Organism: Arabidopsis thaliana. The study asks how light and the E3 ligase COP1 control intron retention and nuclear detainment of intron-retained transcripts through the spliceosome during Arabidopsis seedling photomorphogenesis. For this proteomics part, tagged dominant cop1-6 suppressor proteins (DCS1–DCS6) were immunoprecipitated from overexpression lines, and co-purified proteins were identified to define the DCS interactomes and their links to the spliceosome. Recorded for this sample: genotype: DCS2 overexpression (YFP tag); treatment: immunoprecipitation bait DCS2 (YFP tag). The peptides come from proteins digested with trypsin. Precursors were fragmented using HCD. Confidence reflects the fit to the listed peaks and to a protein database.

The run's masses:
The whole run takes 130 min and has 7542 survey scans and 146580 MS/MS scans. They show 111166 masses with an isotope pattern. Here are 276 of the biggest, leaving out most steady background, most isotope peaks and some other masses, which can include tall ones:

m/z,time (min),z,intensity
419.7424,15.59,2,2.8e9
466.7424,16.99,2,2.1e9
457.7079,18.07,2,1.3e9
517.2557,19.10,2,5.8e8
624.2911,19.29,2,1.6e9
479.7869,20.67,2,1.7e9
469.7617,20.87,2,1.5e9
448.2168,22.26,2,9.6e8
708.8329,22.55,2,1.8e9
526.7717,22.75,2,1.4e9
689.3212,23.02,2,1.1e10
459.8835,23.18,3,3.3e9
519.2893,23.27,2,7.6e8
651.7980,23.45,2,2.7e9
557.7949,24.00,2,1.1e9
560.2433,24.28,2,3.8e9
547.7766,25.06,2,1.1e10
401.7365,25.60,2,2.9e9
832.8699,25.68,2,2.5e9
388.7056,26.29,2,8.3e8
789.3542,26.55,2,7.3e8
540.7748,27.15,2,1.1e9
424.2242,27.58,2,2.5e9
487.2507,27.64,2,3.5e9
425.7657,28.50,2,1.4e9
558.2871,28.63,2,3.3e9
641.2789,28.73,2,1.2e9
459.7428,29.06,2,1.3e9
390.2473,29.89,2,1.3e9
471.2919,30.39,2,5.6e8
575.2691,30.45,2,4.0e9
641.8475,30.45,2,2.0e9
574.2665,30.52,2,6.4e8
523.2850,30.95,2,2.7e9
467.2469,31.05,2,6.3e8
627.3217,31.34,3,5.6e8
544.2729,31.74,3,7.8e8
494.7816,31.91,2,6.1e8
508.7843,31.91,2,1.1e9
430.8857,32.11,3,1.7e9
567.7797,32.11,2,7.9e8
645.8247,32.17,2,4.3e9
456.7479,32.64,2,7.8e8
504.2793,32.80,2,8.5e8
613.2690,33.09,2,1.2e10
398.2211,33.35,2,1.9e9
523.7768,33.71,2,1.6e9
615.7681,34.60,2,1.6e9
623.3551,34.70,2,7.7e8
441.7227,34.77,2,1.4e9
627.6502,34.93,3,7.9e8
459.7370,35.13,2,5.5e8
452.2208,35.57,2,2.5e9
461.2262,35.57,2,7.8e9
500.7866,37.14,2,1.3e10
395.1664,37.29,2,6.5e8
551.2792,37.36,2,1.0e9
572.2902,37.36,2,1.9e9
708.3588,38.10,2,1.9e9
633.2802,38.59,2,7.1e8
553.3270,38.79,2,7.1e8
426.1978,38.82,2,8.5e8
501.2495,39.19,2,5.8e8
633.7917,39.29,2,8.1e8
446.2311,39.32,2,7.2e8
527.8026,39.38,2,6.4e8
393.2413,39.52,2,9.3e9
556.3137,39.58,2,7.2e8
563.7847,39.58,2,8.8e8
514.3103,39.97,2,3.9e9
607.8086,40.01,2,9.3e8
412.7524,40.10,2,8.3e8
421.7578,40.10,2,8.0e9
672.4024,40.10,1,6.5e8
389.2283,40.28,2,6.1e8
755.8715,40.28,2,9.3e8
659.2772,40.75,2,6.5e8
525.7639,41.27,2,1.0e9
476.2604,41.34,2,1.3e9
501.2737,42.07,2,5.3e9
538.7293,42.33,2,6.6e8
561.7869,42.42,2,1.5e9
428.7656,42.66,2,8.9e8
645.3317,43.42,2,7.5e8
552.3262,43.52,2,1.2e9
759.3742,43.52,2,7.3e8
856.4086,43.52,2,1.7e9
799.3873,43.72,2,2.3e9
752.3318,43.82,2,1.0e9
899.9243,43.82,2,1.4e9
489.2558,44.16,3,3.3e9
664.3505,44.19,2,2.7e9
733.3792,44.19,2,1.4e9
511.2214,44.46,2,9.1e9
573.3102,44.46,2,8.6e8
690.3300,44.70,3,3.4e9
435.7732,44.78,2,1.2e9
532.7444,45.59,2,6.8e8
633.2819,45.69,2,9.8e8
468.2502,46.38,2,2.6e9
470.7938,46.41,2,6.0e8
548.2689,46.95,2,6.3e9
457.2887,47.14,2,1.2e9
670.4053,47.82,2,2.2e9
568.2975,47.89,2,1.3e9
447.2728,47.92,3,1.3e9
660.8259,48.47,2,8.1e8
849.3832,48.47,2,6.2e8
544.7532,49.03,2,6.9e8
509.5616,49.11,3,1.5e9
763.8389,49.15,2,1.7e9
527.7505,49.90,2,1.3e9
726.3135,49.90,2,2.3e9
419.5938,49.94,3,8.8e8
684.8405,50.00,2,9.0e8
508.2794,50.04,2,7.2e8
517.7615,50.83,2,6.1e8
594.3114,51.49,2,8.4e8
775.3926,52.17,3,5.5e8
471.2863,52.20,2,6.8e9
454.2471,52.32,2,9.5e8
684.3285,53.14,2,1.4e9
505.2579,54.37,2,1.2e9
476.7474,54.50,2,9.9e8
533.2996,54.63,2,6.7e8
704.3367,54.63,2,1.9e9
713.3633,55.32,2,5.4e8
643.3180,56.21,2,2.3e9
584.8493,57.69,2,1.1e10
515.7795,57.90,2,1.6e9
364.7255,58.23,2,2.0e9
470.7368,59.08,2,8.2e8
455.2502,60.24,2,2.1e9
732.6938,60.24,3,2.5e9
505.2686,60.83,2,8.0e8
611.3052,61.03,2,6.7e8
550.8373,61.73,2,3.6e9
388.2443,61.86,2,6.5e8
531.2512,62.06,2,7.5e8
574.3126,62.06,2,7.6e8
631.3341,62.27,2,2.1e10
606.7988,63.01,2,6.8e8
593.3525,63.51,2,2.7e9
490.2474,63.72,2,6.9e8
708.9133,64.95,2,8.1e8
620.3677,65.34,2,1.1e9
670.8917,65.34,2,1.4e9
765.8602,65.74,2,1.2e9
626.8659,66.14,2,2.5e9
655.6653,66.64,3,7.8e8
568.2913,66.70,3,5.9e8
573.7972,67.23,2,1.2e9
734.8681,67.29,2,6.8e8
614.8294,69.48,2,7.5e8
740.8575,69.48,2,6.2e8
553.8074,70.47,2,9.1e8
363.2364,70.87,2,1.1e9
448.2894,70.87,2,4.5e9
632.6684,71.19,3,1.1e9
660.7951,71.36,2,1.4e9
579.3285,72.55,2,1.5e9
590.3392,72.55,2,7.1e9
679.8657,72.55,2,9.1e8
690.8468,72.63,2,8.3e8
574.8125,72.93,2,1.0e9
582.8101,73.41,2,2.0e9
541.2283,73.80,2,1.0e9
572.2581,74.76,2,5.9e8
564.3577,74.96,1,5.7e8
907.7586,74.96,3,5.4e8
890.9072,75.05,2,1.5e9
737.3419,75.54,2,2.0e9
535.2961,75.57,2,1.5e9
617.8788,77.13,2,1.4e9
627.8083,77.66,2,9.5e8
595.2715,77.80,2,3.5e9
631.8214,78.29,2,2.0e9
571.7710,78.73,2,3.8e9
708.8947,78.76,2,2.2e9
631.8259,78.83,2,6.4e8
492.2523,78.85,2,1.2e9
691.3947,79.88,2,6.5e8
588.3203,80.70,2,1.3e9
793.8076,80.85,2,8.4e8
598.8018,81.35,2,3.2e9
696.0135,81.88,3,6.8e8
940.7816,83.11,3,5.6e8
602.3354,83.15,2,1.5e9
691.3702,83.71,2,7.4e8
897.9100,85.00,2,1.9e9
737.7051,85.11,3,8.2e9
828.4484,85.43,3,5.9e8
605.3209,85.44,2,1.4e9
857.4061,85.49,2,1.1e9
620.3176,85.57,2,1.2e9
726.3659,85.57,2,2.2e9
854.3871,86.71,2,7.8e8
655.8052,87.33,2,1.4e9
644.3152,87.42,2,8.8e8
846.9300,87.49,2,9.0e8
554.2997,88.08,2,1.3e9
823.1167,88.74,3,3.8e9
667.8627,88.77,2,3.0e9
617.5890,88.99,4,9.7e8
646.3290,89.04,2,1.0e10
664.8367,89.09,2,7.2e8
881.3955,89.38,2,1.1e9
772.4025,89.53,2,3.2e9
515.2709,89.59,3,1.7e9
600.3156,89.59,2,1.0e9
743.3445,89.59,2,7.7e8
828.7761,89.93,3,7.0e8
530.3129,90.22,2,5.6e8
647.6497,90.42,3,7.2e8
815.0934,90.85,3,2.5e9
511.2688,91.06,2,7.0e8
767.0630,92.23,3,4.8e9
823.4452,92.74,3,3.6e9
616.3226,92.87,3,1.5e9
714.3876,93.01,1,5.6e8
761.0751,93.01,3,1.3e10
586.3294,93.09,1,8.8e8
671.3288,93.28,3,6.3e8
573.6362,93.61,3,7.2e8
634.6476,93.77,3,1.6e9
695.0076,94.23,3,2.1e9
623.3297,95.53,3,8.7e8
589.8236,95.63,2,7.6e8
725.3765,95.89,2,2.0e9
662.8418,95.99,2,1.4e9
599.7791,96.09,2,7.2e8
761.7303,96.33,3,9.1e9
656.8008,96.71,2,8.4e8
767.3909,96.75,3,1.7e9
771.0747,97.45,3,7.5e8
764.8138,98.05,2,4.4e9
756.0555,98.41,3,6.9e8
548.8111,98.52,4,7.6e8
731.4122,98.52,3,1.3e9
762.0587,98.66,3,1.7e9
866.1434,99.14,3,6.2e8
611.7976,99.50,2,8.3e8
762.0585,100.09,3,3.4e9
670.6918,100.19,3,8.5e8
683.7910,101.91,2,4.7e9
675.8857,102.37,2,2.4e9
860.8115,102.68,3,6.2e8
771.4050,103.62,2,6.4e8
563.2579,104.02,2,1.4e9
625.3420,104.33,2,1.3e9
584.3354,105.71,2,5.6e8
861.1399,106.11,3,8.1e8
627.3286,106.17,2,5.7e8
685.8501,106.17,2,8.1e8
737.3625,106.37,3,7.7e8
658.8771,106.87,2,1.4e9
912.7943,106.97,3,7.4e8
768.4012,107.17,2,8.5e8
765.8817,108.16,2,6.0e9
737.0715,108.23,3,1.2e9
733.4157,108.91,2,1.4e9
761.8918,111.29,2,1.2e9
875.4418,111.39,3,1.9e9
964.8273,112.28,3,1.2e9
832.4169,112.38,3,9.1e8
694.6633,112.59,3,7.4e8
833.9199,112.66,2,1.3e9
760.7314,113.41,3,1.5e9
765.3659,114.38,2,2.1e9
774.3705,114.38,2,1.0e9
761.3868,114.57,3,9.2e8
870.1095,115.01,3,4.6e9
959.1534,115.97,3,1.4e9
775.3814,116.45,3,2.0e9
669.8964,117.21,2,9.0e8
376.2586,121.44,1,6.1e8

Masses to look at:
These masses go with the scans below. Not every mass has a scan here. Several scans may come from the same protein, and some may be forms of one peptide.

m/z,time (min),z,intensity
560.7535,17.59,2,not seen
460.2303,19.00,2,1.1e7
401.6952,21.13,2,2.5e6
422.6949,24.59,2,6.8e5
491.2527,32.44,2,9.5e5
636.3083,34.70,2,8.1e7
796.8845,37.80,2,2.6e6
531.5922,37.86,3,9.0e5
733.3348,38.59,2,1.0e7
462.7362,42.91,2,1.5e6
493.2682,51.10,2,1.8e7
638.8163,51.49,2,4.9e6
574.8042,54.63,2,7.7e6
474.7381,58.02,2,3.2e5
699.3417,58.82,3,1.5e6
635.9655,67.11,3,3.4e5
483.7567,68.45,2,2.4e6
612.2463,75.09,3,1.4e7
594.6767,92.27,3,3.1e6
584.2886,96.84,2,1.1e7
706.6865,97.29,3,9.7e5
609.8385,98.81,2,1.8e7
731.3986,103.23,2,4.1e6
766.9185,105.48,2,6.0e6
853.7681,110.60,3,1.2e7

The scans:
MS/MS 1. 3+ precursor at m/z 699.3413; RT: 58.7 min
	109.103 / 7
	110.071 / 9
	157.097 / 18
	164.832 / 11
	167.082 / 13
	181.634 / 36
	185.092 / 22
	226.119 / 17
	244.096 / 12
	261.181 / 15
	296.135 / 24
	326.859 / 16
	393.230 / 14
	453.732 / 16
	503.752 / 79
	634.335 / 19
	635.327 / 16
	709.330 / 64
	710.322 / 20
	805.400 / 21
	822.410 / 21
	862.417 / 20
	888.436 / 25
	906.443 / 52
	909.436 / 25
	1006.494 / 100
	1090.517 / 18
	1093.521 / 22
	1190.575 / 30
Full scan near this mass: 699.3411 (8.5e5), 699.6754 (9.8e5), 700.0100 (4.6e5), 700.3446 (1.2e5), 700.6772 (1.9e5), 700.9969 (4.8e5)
Marked peaks:
y9 1006.494
y9²⁺ 503.752
y6 709.330
b9 906.443
y11 1190.575
y8 909.436
b9-H2O 888.436
b3 296.135
y10 1093.521
PS internal 185.092
b8 805.400
y7 822.410
b6 634.335
b11 1090.517
PS-CO internal 157.097
PQ internal 226.119
b9²⁺ 453.732
y3 393.230
PS-H2O internal 167.082
imm H 110.071
First choice: SAHPQIGNTPSPSINSDFAR, 0.99
Source protein: Uric acid degradation bifunctional protein TTL (TTL, Q9LVM5)

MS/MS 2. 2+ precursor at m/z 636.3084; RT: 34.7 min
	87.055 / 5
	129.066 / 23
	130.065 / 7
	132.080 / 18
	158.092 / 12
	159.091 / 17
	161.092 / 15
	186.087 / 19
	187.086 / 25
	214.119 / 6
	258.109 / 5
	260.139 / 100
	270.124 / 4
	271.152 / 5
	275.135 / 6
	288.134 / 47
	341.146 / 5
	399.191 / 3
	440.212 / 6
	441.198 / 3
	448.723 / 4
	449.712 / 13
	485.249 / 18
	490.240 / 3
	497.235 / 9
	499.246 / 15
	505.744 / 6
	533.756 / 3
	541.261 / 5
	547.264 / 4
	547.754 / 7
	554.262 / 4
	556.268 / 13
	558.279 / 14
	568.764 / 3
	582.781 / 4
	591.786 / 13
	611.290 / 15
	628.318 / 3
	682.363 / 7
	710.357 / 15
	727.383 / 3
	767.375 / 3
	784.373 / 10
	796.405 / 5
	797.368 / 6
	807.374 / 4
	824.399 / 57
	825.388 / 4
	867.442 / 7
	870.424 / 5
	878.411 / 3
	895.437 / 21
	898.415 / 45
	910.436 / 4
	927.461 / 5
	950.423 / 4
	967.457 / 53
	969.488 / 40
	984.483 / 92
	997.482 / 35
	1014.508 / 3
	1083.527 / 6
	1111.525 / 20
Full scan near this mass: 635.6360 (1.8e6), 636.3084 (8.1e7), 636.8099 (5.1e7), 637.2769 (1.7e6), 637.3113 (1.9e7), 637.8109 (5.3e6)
Marked peaks:
a2 260.139
y10 984.483
y10-NH3 967.457
b2 288.134
b8 898.415
a9 969.488
b9 997.482
b10 1111.525
NA internal 186.087
imm W 159.091
b9²⁺ 499.246
y2 161.092
b5 558.279
b8²⁺ 449.712
b10²⁺ 556.268
b11²⁺ 591.786
NA-CO internal 158.092
b7 784.373
b10-NH3²⁺ 547.754
y3 275.135
NV internal 214.119
PENV internal 440.212
a10 1083.527
y9 927.461
a8 870.424
y3-NH3 258.109
GGR internal 271.152
imm N 87.055
PEN internal 341.146
b10-H2O²⁺ 547.264
y9-NH3 910.436
b11-H2O²⁺ 582.781
b2-H2O 270.124
b9-H2O²⁺ 490.240
b8-NH3²⁺ 441.198
First choice: TWGGRPENVNAA, 0.99
Source protein: Fructose-bisphosphate aldolase 2, chloroplastic (FBA2, Q944G9)

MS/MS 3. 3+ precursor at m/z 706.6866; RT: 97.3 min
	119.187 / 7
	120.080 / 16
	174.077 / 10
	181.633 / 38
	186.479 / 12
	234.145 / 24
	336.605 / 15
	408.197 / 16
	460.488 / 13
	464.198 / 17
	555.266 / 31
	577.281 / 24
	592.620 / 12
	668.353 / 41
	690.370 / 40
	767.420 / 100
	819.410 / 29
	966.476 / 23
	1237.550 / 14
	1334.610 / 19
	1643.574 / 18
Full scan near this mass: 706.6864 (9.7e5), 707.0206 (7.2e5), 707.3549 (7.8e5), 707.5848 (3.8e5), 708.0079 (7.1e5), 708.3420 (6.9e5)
Marked peaks:
b7 767.420
b6 668.353
y6 690.370
b5 555.266
y7 819.410
y2 234.145
y5 577.281
y8 966.476
y12-NH3 1334.610
y4 464.198
b4 408.197
imm F 120.080
y11-NH3 1237.550
First choice: GNVHFIVPSSNFELLDDSK, 0.99
Source protein: CENP-V/GFA domain-containing protein (AN1_LOCUS22472, A0A654G1T2)

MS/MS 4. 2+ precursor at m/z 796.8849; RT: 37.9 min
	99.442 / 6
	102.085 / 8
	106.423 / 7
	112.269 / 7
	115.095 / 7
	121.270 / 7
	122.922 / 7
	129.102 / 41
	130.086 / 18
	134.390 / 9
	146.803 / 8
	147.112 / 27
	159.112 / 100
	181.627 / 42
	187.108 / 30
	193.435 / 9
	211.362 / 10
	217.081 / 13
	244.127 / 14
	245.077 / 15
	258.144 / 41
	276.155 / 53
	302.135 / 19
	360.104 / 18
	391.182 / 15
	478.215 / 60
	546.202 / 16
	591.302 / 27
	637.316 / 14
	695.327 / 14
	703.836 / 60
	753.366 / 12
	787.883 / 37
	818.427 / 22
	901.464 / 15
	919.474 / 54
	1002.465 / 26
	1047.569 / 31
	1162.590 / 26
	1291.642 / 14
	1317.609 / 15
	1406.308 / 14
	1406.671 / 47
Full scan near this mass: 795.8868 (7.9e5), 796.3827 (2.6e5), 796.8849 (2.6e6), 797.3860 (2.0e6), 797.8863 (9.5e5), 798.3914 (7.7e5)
Marked peaks:
a2 159.112
y12²⁺ 703.836
y4 478.215
y8 919.474
y2 276.155
y12 1406.671
y1-H2O 129.102
y2-H2O 258.144
prec-H2O²⁺ 787.883
y9 1047.569
b2 187.108
y5 591.302
y1 147.112
y10 1162.590
b9 1002.465
y7 818.427
b3 302.135
DED internal 360.104
y1-NH3 130.086
b5 546.202
DE internal 245.077
y8-H2O 901.464
b12 1317.609
y3 391.182
y11-H2O²⁺ 637.316
y11 1291.642
DK internal 244.127
y12-NH3²⁺ 695.327
DE-CO internal 217.081
y13²⁺ 753.366
First choice: SVDEDKTNLLSDEK, 0.99
Source protein: NAD(P)H-quinone oxidoreductase subunit T, chloroplastic (ndhT, Q9SMS0)

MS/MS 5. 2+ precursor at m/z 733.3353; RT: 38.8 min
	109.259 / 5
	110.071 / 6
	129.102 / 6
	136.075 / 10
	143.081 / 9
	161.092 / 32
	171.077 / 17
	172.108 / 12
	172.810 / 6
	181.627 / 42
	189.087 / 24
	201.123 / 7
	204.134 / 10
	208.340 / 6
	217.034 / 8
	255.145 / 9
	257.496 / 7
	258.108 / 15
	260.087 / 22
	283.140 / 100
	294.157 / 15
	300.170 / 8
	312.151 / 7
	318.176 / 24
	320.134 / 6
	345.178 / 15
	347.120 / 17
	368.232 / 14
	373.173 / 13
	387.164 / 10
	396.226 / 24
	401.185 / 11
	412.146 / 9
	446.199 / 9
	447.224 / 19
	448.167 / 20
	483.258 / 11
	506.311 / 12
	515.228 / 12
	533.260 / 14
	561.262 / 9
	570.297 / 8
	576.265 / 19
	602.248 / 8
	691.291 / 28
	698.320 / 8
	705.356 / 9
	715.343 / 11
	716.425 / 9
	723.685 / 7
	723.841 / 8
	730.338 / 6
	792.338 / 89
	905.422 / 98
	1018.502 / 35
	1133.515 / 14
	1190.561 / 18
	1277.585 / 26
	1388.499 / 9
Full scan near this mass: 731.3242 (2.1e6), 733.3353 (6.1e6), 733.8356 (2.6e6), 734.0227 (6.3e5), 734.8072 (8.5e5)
Marked peaks:
y8 905.422
y7 792.338
y9 1018.502
a2 161.092
y6 691.291
y12 1277.585
b2 189.087
y3 318.176
SGD internal 260.087
b5 448.167
y5 576.265
y4 447.224
y11 1190.561
SSGD internal 347.120
b2-H2O 171.077
b3-H2O 258.108
a6 533.260
y10 1133.515
SGDI internal 373.173
y2 204.134
b6 561.262
y1-H2O 129.102
First choice: TSSGDILTDEENGK, 0.99
Source protein: Protease Do-like 5, chloroplastic (DEGP5, Q9SEL7)

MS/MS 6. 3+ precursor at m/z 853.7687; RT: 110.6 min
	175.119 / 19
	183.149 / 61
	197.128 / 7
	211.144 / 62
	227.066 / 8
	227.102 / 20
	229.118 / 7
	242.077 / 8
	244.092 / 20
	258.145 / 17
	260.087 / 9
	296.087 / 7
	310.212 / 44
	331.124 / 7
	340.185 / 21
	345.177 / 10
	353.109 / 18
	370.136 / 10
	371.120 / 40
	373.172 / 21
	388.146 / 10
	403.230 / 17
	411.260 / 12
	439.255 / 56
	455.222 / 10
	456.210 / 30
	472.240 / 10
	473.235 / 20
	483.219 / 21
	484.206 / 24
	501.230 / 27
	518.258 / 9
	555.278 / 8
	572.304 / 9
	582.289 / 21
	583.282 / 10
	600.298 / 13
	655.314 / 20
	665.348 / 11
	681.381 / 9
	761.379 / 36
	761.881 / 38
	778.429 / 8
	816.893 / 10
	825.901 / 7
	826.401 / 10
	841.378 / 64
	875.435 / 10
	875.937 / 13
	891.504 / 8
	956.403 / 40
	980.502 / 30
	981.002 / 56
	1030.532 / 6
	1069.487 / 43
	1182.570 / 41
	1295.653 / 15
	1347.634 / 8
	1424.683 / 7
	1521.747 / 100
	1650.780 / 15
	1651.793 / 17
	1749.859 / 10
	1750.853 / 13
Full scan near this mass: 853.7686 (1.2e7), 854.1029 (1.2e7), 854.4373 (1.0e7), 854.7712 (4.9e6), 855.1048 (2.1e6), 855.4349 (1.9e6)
Marked peaks:
y13 1521.747
y7 841.378
PI internal 211.144
PI-CO internal 183.149
y17²⁺ iso1 981.002
PIVE internal 439.255
LVP internal 310.212
y9 1069.487
y10 1182.570
b4-NH3 371.120
y8 956.403
y13²⁺ iso1 761.881
y13²⁺ 761.379
y17²⁺ 980.502
b5 501.230
b5-NH3 484.206
b6-H2O 582.289
b5-H2O 483.219
PEI internal 340.185
DSGL internal 373.172
a5 473.235
EP internal 227.102
y5 655.314
b2 244.092
y1 175.119
y3 403.230
SGL internal 258.145
y14 iso1 1651.793
y11 1295.653
y14 1650.780
b6 600.298
y15 iso1 1750.853
y15²⁺ iso1 875.937
PIVEPE internal 665.348
y15 1749.859
y15²⁺ 875.435
b4-H2O 370.136
b4 388.146
y14-H2O²⁺ 816.893
y14²⁺ iso1 826.401
DSG internal 260.087
a6 572.304
PEILLD internal 681.381
y4 518.258
b2-NH3 227.066
DSG-H2O internal 242.077
VP internal 197.128
VE internal 229.118
b3 331.124
y14²⁺ 825.901
First choice: QDSGLVPIVEPEILLDGEHDIDR, 0.99
Source protein: Fructose-bisphosphate aldolase 2, chloroplastic (FBA2, Q944G9)

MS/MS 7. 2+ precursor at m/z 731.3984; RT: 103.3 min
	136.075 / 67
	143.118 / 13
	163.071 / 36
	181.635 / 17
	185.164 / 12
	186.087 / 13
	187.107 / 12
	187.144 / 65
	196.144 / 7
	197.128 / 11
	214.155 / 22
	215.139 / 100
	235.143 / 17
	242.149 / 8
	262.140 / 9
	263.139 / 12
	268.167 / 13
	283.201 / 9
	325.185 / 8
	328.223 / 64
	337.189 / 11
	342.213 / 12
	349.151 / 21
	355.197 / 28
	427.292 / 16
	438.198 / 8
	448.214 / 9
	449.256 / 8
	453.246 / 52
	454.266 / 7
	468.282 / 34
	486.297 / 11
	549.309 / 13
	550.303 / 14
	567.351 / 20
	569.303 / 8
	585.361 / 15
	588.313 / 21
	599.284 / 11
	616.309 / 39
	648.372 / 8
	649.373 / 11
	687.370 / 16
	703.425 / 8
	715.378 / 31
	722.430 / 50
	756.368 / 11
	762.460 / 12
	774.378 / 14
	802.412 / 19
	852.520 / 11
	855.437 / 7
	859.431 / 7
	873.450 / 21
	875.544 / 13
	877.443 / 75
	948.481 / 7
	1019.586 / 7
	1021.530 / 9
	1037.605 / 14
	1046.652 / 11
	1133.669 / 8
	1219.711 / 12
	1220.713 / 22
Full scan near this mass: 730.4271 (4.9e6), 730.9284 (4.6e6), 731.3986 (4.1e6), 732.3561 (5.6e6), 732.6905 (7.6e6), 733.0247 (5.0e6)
Marked peaks:
b2 215.139
y9 877.443
imm Y 136.075
a2 187.144
b3 328.223
PGLGQ internal 453.246
PGLGQY internal 616.309
y2 163.071
VSAP internal 355.197
GQY internal 349.151
b6-H2O 567.351
YV-CO internal 235.143
b4 427.292
b6 585.361
b11 1037.605
GQ internal 186.087
PGL internal 268.167
YV internal 263.139
VS internal 187.107
b2-H2O 197.128
b9 852.520
y3 262.140
PGLG internal 325.185
b11-H2O 1019.586
y9-H2O 859.431
y10 948.481
First choice: TLLVSAPGLGQYVSG, 0.99
Source protein: Fructose-bisphosphate aldolase 2, chloroplastic (FBA2, Q944G9)

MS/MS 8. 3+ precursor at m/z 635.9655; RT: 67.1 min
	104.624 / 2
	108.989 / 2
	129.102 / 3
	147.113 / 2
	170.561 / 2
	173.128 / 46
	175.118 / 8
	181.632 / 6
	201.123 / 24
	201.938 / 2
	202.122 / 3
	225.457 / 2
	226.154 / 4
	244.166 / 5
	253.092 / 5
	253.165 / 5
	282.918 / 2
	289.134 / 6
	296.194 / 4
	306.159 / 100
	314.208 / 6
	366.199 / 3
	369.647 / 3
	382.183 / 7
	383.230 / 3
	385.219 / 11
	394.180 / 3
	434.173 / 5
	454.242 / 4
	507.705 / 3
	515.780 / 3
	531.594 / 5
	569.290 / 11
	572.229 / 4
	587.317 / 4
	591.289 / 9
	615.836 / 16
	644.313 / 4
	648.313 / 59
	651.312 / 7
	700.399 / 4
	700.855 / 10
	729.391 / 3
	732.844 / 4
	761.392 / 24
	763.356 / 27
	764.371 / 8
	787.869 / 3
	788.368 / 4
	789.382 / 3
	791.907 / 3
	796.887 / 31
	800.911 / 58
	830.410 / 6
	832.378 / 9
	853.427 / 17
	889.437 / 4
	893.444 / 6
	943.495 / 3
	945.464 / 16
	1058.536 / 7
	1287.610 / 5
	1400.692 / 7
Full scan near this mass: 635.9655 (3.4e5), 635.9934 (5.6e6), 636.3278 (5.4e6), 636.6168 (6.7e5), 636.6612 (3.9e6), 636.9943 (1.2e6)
Marked peaks: no assignments
First choice: not identified

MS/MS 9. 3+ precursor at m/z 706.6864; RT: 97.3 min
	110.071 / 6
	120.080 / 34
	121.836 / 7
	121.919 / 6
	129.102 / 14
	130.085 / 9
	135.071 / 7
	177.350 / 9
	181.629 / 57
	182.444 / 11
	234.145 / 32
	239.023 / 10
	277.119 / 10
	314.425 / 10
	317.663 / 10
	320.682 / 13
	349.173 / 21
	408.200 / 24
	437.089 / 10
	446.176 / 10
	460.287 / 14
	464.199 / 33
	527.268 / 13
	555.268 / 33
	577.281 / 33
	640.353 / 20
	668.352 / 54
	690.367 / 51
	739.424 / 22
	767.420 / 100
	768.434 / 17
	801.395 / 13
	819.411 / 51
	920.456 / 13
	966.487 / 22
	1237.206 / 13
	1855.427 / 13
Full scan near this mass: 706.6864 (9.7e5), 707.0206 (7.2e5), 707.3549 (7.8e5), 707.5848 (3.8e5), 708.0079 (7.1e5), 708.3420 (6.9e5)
Same precursor as scan 3 and at about the same time. Shared peaks include scan 3's b6, b7, y2, y4, y5, y6, y7 and y8.
Marked peaks:
b7 767.420
b6 668.352
y6 690.367
y7 819.411
imm F 120.080
b5 555.268
y4 464.199
y5 577.281
y2 234.145
b4 408.200
a7 739.424
y8 966.487
y3 349.173
a6 640.353
y1-H2O 129.102
y7-H2O 801.395
FE internal 277.119
y1-NH3 130.085
imm H 110.071
First choice: GNVHFIVPSSNFELLDDSK, 0.99
Source protein: CENP-V/GFA domain-containing protein (AN1_LOCUS22472, A0A654G1T2)

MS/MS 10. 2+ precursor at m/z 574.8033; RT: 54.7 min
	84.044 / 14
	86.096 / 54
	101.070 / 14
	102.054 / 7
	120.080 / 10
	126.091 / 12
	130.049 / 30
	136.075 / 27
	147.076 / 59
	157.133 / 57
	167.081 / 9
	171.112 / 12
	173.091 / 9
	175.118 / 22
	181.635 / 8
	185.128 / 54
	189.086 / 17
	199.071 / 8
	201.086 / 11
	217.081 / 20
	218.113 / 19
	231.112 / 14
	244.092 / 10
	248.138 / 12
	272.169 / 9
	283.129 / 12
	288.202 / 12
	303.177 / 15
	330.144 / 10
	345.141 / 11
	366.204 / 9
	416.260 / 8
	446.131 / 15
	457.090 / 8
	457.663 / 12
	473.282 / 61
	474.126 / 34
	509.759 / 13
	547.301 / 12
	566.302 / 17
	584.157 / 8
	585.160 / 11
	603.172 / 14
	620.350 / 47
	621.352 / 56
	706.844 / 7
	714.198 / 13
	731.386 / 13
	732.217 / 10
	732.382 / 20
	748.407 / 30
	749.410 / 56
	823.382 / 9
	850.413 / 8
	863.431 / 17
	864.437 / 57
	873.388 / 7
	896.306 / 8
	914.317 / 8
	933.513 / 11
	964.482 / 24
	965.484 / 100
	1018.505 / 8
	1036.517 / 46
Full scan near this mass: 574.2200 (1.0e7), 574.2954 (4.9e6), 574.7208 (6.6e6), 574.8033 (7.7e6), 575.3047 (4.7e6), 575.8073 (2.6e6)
Marked peaks:
y4 473.282
a2 157.133
imm L/I 86.096
b2 185.128
y5 620.350
y6 748.407
y8 964.482
y1 175.118
y7 863.431
y2 303.177
imm Q 101.070
imm Q-NH3 84.044
y6-NH3 731.386
TDQ internal 345.141
imm F 120.080
y3 416.260
First choice: LATDQFGLQR, 0.99
Source protein: Protease Do-like 5, chloroplastic (DEGP5, Q9SEL7)

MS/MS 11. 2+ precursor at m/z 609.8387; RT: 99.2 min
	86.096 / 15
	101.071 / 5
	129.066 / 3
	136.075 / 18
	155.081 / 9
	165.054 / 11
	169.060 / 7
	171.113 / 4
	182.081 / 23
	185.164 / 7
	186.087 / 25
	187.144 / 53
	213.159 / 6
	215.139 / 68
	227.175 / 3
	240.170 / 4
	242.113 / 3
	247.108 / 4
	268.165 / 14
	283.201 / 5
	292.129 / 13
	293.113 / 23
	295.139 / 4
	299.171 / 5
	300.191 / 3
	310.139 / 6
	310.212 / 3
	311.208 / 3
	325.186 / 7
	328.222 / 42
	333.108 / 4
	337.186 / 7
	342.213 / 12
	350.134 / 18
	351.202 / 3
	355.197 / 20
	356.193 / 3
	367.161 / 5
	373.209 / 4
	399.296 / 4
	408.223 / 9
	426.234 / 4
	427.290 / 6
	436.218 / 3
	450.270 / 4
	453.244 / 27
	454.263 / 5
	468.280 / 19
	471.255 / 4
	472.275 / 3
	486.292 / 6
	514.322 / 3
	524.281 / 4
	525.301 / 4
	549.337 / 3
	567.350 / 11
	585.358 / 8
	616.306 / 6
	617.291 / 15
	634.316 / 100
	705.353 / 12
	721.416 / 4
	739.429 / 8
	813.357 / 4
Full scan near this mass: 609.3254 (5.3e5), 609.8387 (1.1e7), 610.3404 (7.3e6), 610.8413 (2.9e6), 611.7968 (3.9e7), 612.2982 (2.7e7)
Against scan 7, the neutral mass is about 243.12 Da lighter. Shared peaks include that scan's b2, b3, b4 and b6. Moved by the same mass: that scan's y9 to 634.316 (y6 here), y10 to 705.353 (y7 here).
Marked peaks:
y6 634.316
b2 215.139
a2 187.144
b3 328.222
PGLGQ internal 453.244
GQ internal 186.087
y1 182.081
y2-NH3 293.113
VSAP internal 355.197
y3-NH3 350.134
imm Y 136.075
y6-NH3 617.291
imm L/I 86.096
PGL internal 268.165
y2-H2O 292.129
y7 705.353
b6-H2O 567.350
PG internal 155.081
b6 585.358
b8 739.429
LV-CO internal 185.164
PGLG internal 325.186
b4 427.290
y2 310.139
LV internal 213.159
imm Q 101.071
y3 367.161
LGQ internal 299.171
a4 399.296
b8-H2O 721.416
GL internal 171.113
LVS internal 300.191
LL internal 227.175
GLGQ internal 356.193
b3-H2O 310.212
b5 514.322
First choice: TLLVSAPGLGQY, 0.99
Source protein: Fructose-bisphosphate aldolase 2, chloroplastic (FBA2, Q944G9) (or a close relative)

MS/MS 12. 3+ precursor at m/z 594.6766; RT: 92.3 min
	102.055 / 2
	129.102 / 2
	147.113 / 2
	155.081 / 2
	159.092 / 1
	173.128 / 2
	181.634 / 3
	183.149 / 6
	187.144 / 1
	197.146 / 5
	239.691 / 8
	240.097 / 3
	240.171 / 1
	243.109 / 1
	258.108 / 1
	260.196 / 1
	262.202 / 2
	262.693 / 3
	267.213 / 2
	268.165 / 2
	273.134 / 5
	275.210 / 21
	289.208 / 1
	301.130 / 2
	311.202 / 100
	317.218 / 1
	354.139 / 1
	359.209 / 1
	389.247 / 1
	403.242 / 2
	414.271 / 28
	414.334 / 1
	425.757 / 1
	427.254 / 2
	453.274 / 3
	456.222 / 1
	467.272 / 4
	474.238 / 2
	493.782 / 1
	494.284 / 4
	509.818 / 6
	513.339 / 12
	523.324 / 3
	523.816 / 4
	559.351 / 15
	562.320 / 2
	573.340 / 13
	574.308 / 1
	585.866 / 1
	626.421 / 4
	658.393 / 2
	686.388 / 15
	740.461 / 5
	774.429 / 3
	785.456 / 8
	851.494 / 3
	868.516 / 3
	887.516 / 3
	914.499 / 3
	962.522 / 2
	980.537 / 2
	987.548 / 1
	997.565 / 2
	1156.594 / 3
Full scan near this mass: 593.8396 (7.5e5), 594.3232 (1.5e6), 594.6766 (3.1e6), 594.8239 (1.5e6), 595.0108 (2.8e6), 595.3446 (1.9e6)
Marked peaks:
y4 414.271
b6 686.388
y5 513.339
b7 785.456
y7 740.461
y6 626.421
y8 868.516
b8 914.499
y8-NH3 851.494
b10 1156.594
b4 474.238
PGI internal 268.165
imm E 102.055
y1-H2O 129.102
y1 147.113
VDVL internal 427.254
y9 997.565
y9-NH3 980.537
a6 658.393
b3 359.209
y2 260.196
y3 317.218
b4-H2O 456.222
First choice: KMVDVLVEQNIVPGIK, 0.99
Source protein: Fructose-bisphosphate aldolase 2, chloroplastic (FBA2, Q944G9) (or a close relative)

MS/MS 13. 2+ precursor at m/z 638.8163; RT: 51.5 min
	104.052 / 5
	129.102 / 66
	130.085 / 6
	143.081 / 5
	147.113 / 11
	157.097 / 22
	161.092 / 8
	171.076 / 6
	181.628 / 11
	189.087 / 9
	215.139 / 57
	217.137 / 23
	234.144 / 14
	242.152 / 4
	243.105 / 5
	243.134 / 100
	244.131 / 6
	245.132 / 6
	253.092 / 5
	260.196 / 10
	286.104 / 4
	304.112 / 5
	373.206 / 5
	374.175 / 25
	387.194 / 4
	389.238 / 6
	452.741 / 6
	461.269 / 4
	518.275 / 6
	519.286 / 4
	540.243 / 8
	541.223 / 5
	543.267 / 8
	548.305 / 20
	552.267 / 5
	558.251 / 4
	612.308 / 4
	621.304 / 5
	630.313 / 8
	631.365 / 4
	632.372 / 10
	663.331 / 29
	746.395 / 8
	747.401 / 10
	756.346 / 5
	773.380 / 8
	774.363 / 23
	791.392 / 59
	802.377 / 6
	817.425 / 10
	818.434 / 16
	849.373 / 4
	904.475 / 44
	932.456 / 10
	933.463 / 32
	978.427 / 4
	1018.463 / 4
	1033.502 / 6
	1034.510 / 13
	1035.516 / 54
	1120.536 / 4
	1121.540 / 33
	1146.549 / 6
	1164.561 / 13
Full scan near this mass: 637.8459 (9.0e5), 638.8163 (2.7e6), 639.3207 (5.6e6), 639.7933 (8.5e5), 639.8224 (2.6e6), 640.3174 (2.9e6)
Marked peaks:
a2 129.102
b2 157.097
y1 147.113
y2 260.196
y7 817.425
y8 932.456
y6 746.395
y1-NH3 130.085
y9 1033.502
y3 389.238
b3 244.131
STD internal 304.112
y5 631.365
y10 1120.536
STD-H2O internal 286.104
First choice: GVSTDADLEEIK, 0.99
Source protein: NAD(P)H-quinone oxidoreductase subunit T, chloroplastic (ndhT, Q9SMS0)

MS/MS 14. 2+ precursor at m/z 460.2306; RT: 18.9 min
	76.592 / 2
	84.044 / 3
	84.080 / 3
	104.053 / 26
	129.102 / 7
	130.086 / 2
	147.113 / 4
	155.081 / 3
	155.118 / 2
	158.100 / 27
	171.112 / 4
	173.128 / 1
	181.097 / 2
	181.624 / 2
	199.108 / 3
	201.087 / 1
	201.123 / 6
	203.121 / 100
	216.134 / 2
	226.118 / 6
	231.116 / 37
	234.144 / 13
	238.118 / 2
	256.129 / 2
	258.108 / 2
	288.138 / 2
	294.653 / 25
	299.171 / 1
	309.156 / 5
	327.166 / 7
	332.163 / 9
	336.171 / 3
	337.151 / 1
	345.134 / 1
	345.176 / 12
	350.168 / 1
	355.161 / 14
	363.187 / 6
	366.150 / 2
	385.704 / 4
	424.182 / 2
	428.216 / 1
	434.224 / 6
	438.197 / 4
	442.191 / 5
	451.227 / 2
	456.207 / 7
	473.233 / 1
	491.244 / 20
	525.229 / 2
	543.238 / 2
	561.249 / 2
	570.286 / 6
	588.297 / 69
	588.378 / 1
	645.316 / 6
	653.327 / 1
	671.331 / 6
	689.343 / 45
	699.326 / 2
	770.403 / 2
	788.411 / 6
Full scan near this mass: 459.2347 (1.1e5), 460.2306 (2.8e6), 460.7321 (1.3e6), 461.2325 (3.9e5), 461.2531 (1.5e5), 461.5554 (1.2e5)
Marked peaks:
a2 203.121
y6 588.297
y7 689.343
b2 231.116
imm M 104.053
y6²⁺ 294.653
y5 491.244
PGAE internal 355.161
y2 234.144
y7²⁺ 345.176
b3 332.163
TPGA internal 327.166
y1-H2O 129.102
y8 788.411
VT internal 201.123
PGA internal 226.118
y7-H2O 671.331
y6-H2O 570.286
y3 363.187
y4 434.224
PGAES internal 442.191
TP-CO internal 171.112
y8-H2O²⁺ 385.704
y1 147.113
TP internal 199.108
y7-H2O²⁺ 336.171
PG internal 155.081
imm K-NH3 84.080
imm E-H2O 84.044
y2-H2O 216.134
GAE internal 258.108
y8-H2O 770.403
TPG internal 256.129
TPG-H2O internal 238.118
y1-NH3 130.086
prec-H2O²⁺ 451.227
TP-H2O internal 181.097
VT-CO internal 173.128
AE internal 201.087
y5-H2O 473.233
First choice: MVTPGAESK, 0.99
Source protein: Fructose-bisphosphate aldolase 2, chloroplastic (FBA2, Q944G9)

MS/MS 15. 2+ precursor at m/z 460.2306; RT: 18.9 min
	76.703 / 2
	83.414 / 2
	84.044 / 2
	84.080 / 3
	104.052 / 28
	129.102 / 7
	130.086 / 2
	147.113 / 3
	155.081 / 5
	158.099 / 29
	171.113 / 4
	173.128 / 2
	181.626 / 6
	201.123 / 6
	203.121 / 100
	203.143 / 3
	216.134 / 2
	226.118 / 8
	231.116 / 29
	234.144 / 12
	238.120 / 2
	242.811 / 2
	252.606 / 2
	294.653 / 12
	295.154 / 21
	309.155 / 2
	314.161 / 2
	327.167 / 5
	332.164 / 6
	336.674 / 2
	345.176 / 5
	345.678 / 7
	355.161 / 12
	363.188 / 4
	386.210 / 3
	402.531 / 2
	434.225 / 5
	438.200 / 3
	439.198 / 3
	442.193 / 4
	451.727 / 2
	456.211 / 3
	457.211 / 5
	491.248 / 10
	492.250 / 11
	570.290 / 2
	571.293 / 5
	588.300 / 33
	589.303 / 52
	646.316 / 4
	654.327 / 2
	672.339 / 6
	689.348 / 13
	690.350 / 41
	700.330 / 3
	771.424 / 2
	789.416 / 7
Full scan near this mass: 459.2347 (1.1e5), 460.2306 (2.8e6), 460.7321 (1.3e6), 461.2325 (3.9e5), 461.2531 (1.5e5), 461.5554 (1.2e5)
Same precursor as scan 14 and at about the same time. Recurring here: that scan's y2, y3, y4, y5, y6, y6²⁺, y7 and y7²⁺.
Marked peaks:
a2 203.121
y6 588.300
b2 231.116
imm M 104.052
y7 689.348
y2 234.144
PGAE internal 355.161
y6²⁺ 294.653
y5 491.248
PGA internal 226.118
y1-H2O 129.102
VT internal 201.123
b3 332.164
y7²⁺ 345.176
PG internal 155.081
y4 434.225
TPGA internal 327.167
PGAES internal 442.193
y3 363.188
imm K-NH3 84.080
y1 147.113
y2-H2O 216.134
imm E-H2O 84.044
y6-H2O 570.290
VT-CO internal 173.128
y1-NH3 130.086
First choice: MVTPGAESK, 0.99
Source protein: Fructose-bisphosphate aldolase 2, chloroplastic (FBA2, Q944G9)

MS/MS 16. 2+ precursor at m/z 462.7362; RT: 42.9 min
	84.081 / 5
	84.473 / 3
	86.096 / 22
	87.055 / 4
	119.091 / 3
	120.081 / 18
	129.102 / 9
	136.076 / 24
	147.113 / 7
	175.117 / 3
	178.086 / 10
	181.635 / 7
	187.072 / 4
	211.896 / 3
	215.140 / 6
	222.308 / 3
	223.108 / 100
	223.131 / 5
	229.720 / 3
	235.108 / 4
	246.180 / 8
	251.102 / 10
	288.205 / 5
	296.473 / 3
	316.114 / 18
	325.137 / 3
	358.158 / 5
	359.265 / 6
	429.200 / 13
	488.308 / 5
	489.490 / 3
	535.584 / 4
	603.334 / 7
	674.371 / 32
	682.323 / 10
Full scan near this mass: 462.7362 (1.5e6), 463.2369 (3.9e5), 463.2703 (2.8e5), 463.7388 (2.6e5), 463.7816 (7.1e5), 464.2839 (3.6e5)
Marked peaks:
a2 223.108
y6 674.371
imm Y 136.076
imm L/I 86.096
ADE internal 316.114
ADEL internal 429.200
b2 251.102
y1-H2O 129.102
y2 246.180
y5 603.334
y1 147.113
y3 359.265
imm K-NH3 84.081
y4 488.308
DEL internal 358.158
AD internal 187.072
YA internal 235.108
First choice: SYADELVK, 0.99
Source protein: Fructose-bisphosphate aldolase 2, chloroplastic (FBA2, Q944G9)

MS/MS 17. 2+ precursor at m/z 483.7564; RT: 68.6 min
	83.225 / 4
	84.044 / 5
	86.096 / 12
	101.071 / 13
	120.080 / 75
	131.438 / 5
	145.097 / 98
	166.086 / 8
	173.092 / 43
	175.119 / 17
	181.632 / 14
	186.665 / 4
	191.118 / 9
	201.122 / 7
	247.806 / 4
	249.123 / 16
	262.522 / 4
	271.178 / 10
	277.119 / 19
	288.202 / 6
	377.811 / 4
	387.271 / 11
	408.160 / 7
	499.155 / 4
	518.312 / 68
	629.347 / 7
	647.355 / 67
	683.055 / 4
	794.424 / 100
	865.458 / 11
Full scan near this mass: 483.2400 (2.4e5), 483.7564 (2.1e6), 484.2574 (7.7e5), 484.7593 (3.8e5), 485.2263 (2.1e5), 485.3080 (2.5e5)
Marked peaks:
y6 794.424
a2 145.097
imm F 120.080
y4 518.312
y5 647.355
b2 173.092
FE internal 277.119
y1 175.119
FE-CO internal 249.123
imm L/I 86.096
y3 387.271
y7 865.458
y2-NH3 271.178
y5-H2O 629.347
FEM internal 408.160
y2 288.202
imm E-H2O 84.044
First choice: TAFEMVIR, 0.99
Source protein: Ras-related protein RABA5c (RABA5C, P28187) (or a close relative)

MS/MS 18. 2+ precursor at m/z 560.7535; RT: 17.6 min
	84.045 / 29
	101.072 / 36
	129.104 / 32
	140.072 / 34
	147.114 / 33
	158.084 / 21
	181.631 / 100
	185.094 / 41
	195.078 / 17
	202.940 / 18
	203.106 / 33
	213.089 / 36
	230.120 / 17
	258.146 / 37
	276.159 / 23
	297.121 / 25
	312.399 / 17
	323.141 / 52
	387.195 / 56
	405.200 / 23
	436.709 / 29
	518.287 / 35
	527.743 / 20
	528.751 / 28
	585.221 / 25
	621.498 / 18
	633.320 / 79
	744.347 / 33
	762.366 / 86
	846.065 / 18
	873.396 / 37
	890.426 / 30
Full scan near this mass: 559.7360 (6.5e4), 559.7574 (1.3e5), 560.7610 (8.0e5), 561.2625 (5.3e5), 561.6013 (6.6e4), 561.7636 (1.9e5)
Marked peaks:
y6 762.366
y5 633.320
y3-H2O 387.195
y7-NH3 873.396
y2-H2O 258.146
imm Q 101.072
b2-H2O 213.089
y4 518.287
a2 203.106
y6-H2O 744.347
y1 147.114
y1-H2O 129.104
y7 890.426
y7-H2O²⁺ 436.709
imm E-H2O 84.045
b5-H2O 585.221
y2 276.159
y3 405.200
First choice: ETQEDIEEK, 0.99
Source protein: Photosynthetic NDH subunit of subcomplex B 4, chloroplastic (PNSB4, Q8RXS1)

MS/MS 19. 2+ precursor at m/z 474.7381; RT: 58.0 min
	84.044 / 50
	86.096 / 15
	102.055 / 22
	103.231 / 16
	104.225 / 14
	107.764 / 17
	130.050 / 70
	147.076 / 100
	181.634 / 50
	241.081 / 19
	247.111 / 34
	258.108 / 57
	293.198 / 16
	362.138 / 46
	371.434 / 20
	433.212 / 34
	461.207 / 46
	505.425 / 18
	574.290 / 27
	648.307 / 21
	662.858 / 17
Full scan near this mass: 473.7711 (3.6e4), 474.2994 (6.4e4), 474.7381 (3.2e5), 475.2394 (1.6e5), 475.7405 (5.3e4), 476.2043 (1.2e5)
Marked peaks:
y1 147.076
y1-NH3 130.050
y2-H2O 258.108
imm E-H2O 84.044
b3 362.138
b4 461.207
b2 247.111
a4 433.212
b5 574.290
imm E 102.055
imm L/I 86.096
First choice: M(+15.99)VDVLVEQ, 0.99
Source protein: Fructose-bisphosphate aldolase 2, chloroplastic (FBA2, Q944G9) (or a close relative)

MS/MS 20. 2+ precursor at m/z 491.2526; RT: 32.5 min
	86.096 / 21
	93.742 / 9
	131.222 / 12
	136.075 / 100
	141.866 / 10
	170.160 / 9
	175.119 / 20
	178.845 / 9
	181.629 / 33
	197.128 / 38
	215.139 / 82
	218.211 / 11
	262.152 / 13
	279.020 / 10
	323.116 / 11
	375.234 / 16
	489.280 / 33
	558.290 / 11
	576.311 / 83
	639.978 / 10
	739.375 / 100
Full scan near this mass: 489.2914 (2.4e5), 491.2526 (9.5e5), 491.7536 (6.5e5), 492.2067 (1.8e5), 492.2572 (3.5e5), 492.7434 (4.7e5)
Marked peaks:
y6 739.375
imm Y 136.075
y5 576.311
a2 215.139
y4 489.280
imm L/I 86.096
y1 175.119
y3 375.234
y2 262.152
First choice: EIYSNISR, 0.99
Source protein: Ras-related protein RABA5c (RABA5C, P28187)

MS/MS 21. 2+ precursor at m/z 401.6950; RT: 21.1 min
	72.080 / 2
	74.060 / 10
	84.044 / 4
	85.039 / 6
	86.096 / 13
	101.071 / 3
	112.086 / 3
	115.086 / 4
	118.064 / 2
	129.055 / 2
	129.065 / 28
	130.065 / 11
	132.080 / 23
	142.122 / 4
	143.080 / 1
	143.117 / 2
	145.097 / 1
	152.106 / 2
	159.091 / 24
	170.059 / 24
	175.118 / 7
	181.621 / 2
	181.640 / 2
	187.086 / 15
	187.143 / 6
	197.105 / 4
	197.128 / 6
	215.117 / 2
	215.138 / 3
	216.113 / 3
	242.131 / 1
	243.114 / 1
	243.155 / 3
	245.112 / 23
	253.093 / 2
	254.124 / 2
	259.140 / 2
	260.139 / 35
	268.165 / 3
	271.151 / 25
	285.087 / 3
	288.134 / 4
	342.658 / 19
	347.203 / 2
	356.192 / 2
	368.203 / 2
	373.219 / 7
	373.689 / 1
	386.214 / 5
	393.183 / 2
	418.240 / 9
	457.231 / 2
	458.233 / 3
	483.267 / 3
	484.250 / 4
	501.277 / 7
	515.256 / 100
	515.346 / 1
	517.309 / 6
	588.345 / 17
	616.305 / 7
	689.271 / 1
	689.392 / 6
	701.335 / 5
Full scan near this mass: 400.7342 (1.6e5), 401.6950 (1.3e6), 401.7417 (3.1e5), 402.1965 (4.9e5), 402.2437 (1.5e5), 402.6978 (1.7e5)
Compared with scan 2, the neutral mass is about 469.23 Da lighter. The peaks in common include that scan's b2. Moved by the same mass: scan 2's y9 to 458.233 (y4 here), y10 to 515.256 (y5 here).
Marked peaks:
y5 515.256
a2 260.139
GGR internal 271.151
imm W 159.091
y2 245.112
y6-NH3²⁺ 342.658
a1 74.060
y6 701.335
imm E-H2O 84.044
b2 288.134
imm R-NH3 112.086
y4 458.233
WGGR internal 457.231
GGRP internal 368.203
prec-NH3²⁺ 393.183
First choice: TWGGRPE, 0.85
Source protein: Fructose-bisphosphate aldolase 2, chloroplastic (FBA2, Q944G9)

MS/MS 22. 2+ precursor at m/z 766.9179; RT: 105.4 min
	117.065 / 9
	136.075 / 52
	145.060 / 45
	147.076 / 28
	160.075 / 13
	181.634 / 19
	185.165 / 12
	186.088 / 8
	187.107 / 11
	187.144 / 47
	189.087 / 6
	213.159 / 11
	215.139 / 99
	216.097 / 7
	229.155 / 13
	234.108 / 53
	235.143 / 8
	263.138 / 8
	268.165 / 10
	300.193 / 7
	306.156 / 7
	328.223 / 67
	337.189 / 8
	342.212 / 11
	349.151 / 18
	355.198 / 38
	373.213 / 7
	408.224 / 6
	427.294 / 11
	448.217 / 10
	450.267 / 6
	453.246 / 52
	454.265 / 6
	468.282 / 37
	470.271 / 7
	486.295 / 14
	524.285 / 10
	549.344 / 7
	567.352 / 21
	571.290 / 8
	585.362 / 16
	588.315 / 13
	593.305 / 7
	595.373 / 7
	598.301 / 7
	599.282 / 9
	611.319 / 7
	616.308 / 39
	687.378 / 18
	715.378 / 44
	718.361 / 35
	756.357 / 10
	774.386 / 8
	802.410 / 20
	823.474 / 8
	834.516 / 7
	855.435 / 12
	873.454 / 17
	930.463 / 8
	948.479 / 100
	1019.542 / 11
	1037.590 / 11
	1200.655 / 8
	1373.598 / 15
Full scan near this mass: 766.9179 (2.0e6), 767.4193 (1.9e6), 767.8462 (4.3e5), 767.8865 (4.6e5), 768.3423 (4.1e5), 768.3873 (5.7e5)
Against scan 7, the neutral mass is about 71.04 Da heavier. Shared peaks include scan 7's b2, b3, b4, b6 and b11. Shifted by that mass: scan 7's y2 to 234.108 (y3 here), y9 to 948.479 (y10 here).
Marked peaks:
y10 948.479
b2 215.139
b3 328.223
y3 234.108
PGLGQ internal 453.246
imm Y 136.075
a2 187.144
SG internal 145.060
PGLGQY internal 616.308
VSAP internal 355.198
y2 147.076
b6-H2O 567.352
GQY internal 349.151
b6 585.362
LV-CO internal 185.165
b11 1037.590
VS internal 187.107
b4 427.294
LV internal 213.159
GQYV internal 448.217
PGL internal 268.165
SG-CO internal 117.065
YV-CO internal 235.143
y10-H2O 930.463
GQ internal 186.088
b12 1200.655
YV internal 263.138
y3-H2O 216.097
b9-H2O 834.516
LVS internal 300.193
First choice: TLLVSAPGLGQYVSGA, 0.99
Source protein: Fructose-bisphosphate aldolase 2, chloroplastic (FBA2, Q944G9)

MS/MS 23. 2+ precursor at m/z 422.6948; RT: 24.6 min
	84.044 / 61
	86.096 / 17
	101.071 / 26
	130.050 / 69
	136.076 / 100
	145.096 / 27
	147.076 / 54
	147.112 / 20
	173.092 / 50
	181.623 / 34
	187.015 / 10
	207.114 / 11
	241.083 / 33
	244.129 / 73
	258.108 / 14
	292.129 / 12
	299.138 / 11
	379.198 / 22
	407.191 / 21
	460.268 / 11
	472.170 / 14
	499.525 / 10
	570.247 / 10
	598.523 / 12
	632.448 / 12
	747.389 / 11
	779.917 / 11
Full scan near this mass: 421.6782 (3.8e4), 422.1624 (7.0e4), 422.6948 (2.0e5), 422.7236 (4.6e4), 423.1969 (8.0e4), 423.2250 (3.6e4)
Marked peaks:
imm Y 136.076
b3 244.129
y1-NH3 130.050
imm Q-NH3 84.044
y1 147.076
b2 173.092
a2 145.096
imm Q 101.071
a4 379.198
b4 407.191
y2-NH3 258.108
YQ internal 292.129
First choice: TAAYYQQ, 0.98
Source protein: Fructose-bisphosphate aldolase 2, chloroplastic (FBA2, Q944G9) (or a close relative)

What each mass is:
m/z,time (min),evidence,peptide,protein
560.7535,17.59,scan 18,ETQEDIEEK,PNSB4
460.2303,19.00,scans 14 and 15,MVTPGAESK,FBA2
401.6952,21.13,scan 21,TWGGRPE,FBA2
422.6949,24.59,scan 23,TAAYYQQ,FBA2 (or a close relative)
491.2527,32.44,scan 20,EIYSNISR,RABA5C
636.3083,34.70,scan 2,TWGGRPENVNAA,FBA2
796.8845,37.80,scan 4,SVDEDKTNLLSDEK,ndhT
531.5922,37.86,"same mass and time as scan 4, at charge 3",SVDEDKTNLLSDEK,ndhT
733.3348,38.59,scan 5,TSSGDILTDEENGK,DEGP5
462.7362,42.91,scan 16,SYADELVK,FBA2
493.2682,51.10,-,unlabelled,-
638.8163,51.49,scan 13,GVSTDADLEEIK,ndhT
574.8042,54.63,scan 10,LATDQFGLQR,DEGP5
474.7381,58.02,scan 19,M(+15.99)VDVLVEQ,FBA2 (or a close relative)
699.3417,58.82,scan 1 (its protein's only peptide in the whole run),SAHPQIGNTPSPSINSDFAR,TTL (rests on one peptide)
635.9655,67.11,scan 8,unlabelled,-
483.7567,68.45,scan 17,TAFEMVIR,RABA5C (or a close relative)
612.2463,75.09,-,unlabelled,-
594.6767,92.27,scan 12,KMVDVLVEQNIVPGIK,FBA2 (or a close relative)
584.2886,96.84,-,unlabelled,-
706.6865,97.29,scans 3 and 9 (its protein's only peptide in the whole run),GNVHFIVPSSNFELLDDSK,CENP-V/GFA domain-containing protein (A0A654G1T2) (rests on one peptide)
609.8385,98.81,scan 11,TLLVSAPGLGQY,FBA2 (or a close relative)
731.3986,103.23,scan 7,TLLVSAPGLGQYVSG,FBA2
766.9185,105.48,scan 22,TLLVSAPGLGQYVSGA,FBA2
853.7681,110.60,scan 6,QDSGLVPIVEPEILLDGEHDIDR,FBA2

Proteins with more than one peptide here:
- Scans 2, 6, 7, 11, 12, 14, 15, 16, 19, 21, 22 and 23: 11 peptides of Fructose-bisphosphate aldolase 2, chloroplastic (FBA2, Q944G9). These scans cover residues 50-57, 100-115, 131-146, 173-179, 216-238, 270-278 and 348-359 of its 398 residues. 4 of the peptides could also come from a close relative.
- Scans 4 and 13: 2 peptides of NAD(P)H-quinone oxidoreductase subunit T, chloroplastic (ndhT, Q9SMS0). These scans cover residues 82-95 and 112-123 of its 249 residues.
- Scans 5 and 10: 2 peptides of Protease Do-like 5, chloroplastic (DEGP5, Q9SEL7). These scans cover residues 113-126 and 152-161 of its 323 residues.
- Scans 17 and 20: 2 peptides of Ras-related protein RABA5c (RABA5C, P28187). These scans cover residues 164-179 of its 214 residues. 1 of the peptides could also come from a close relative.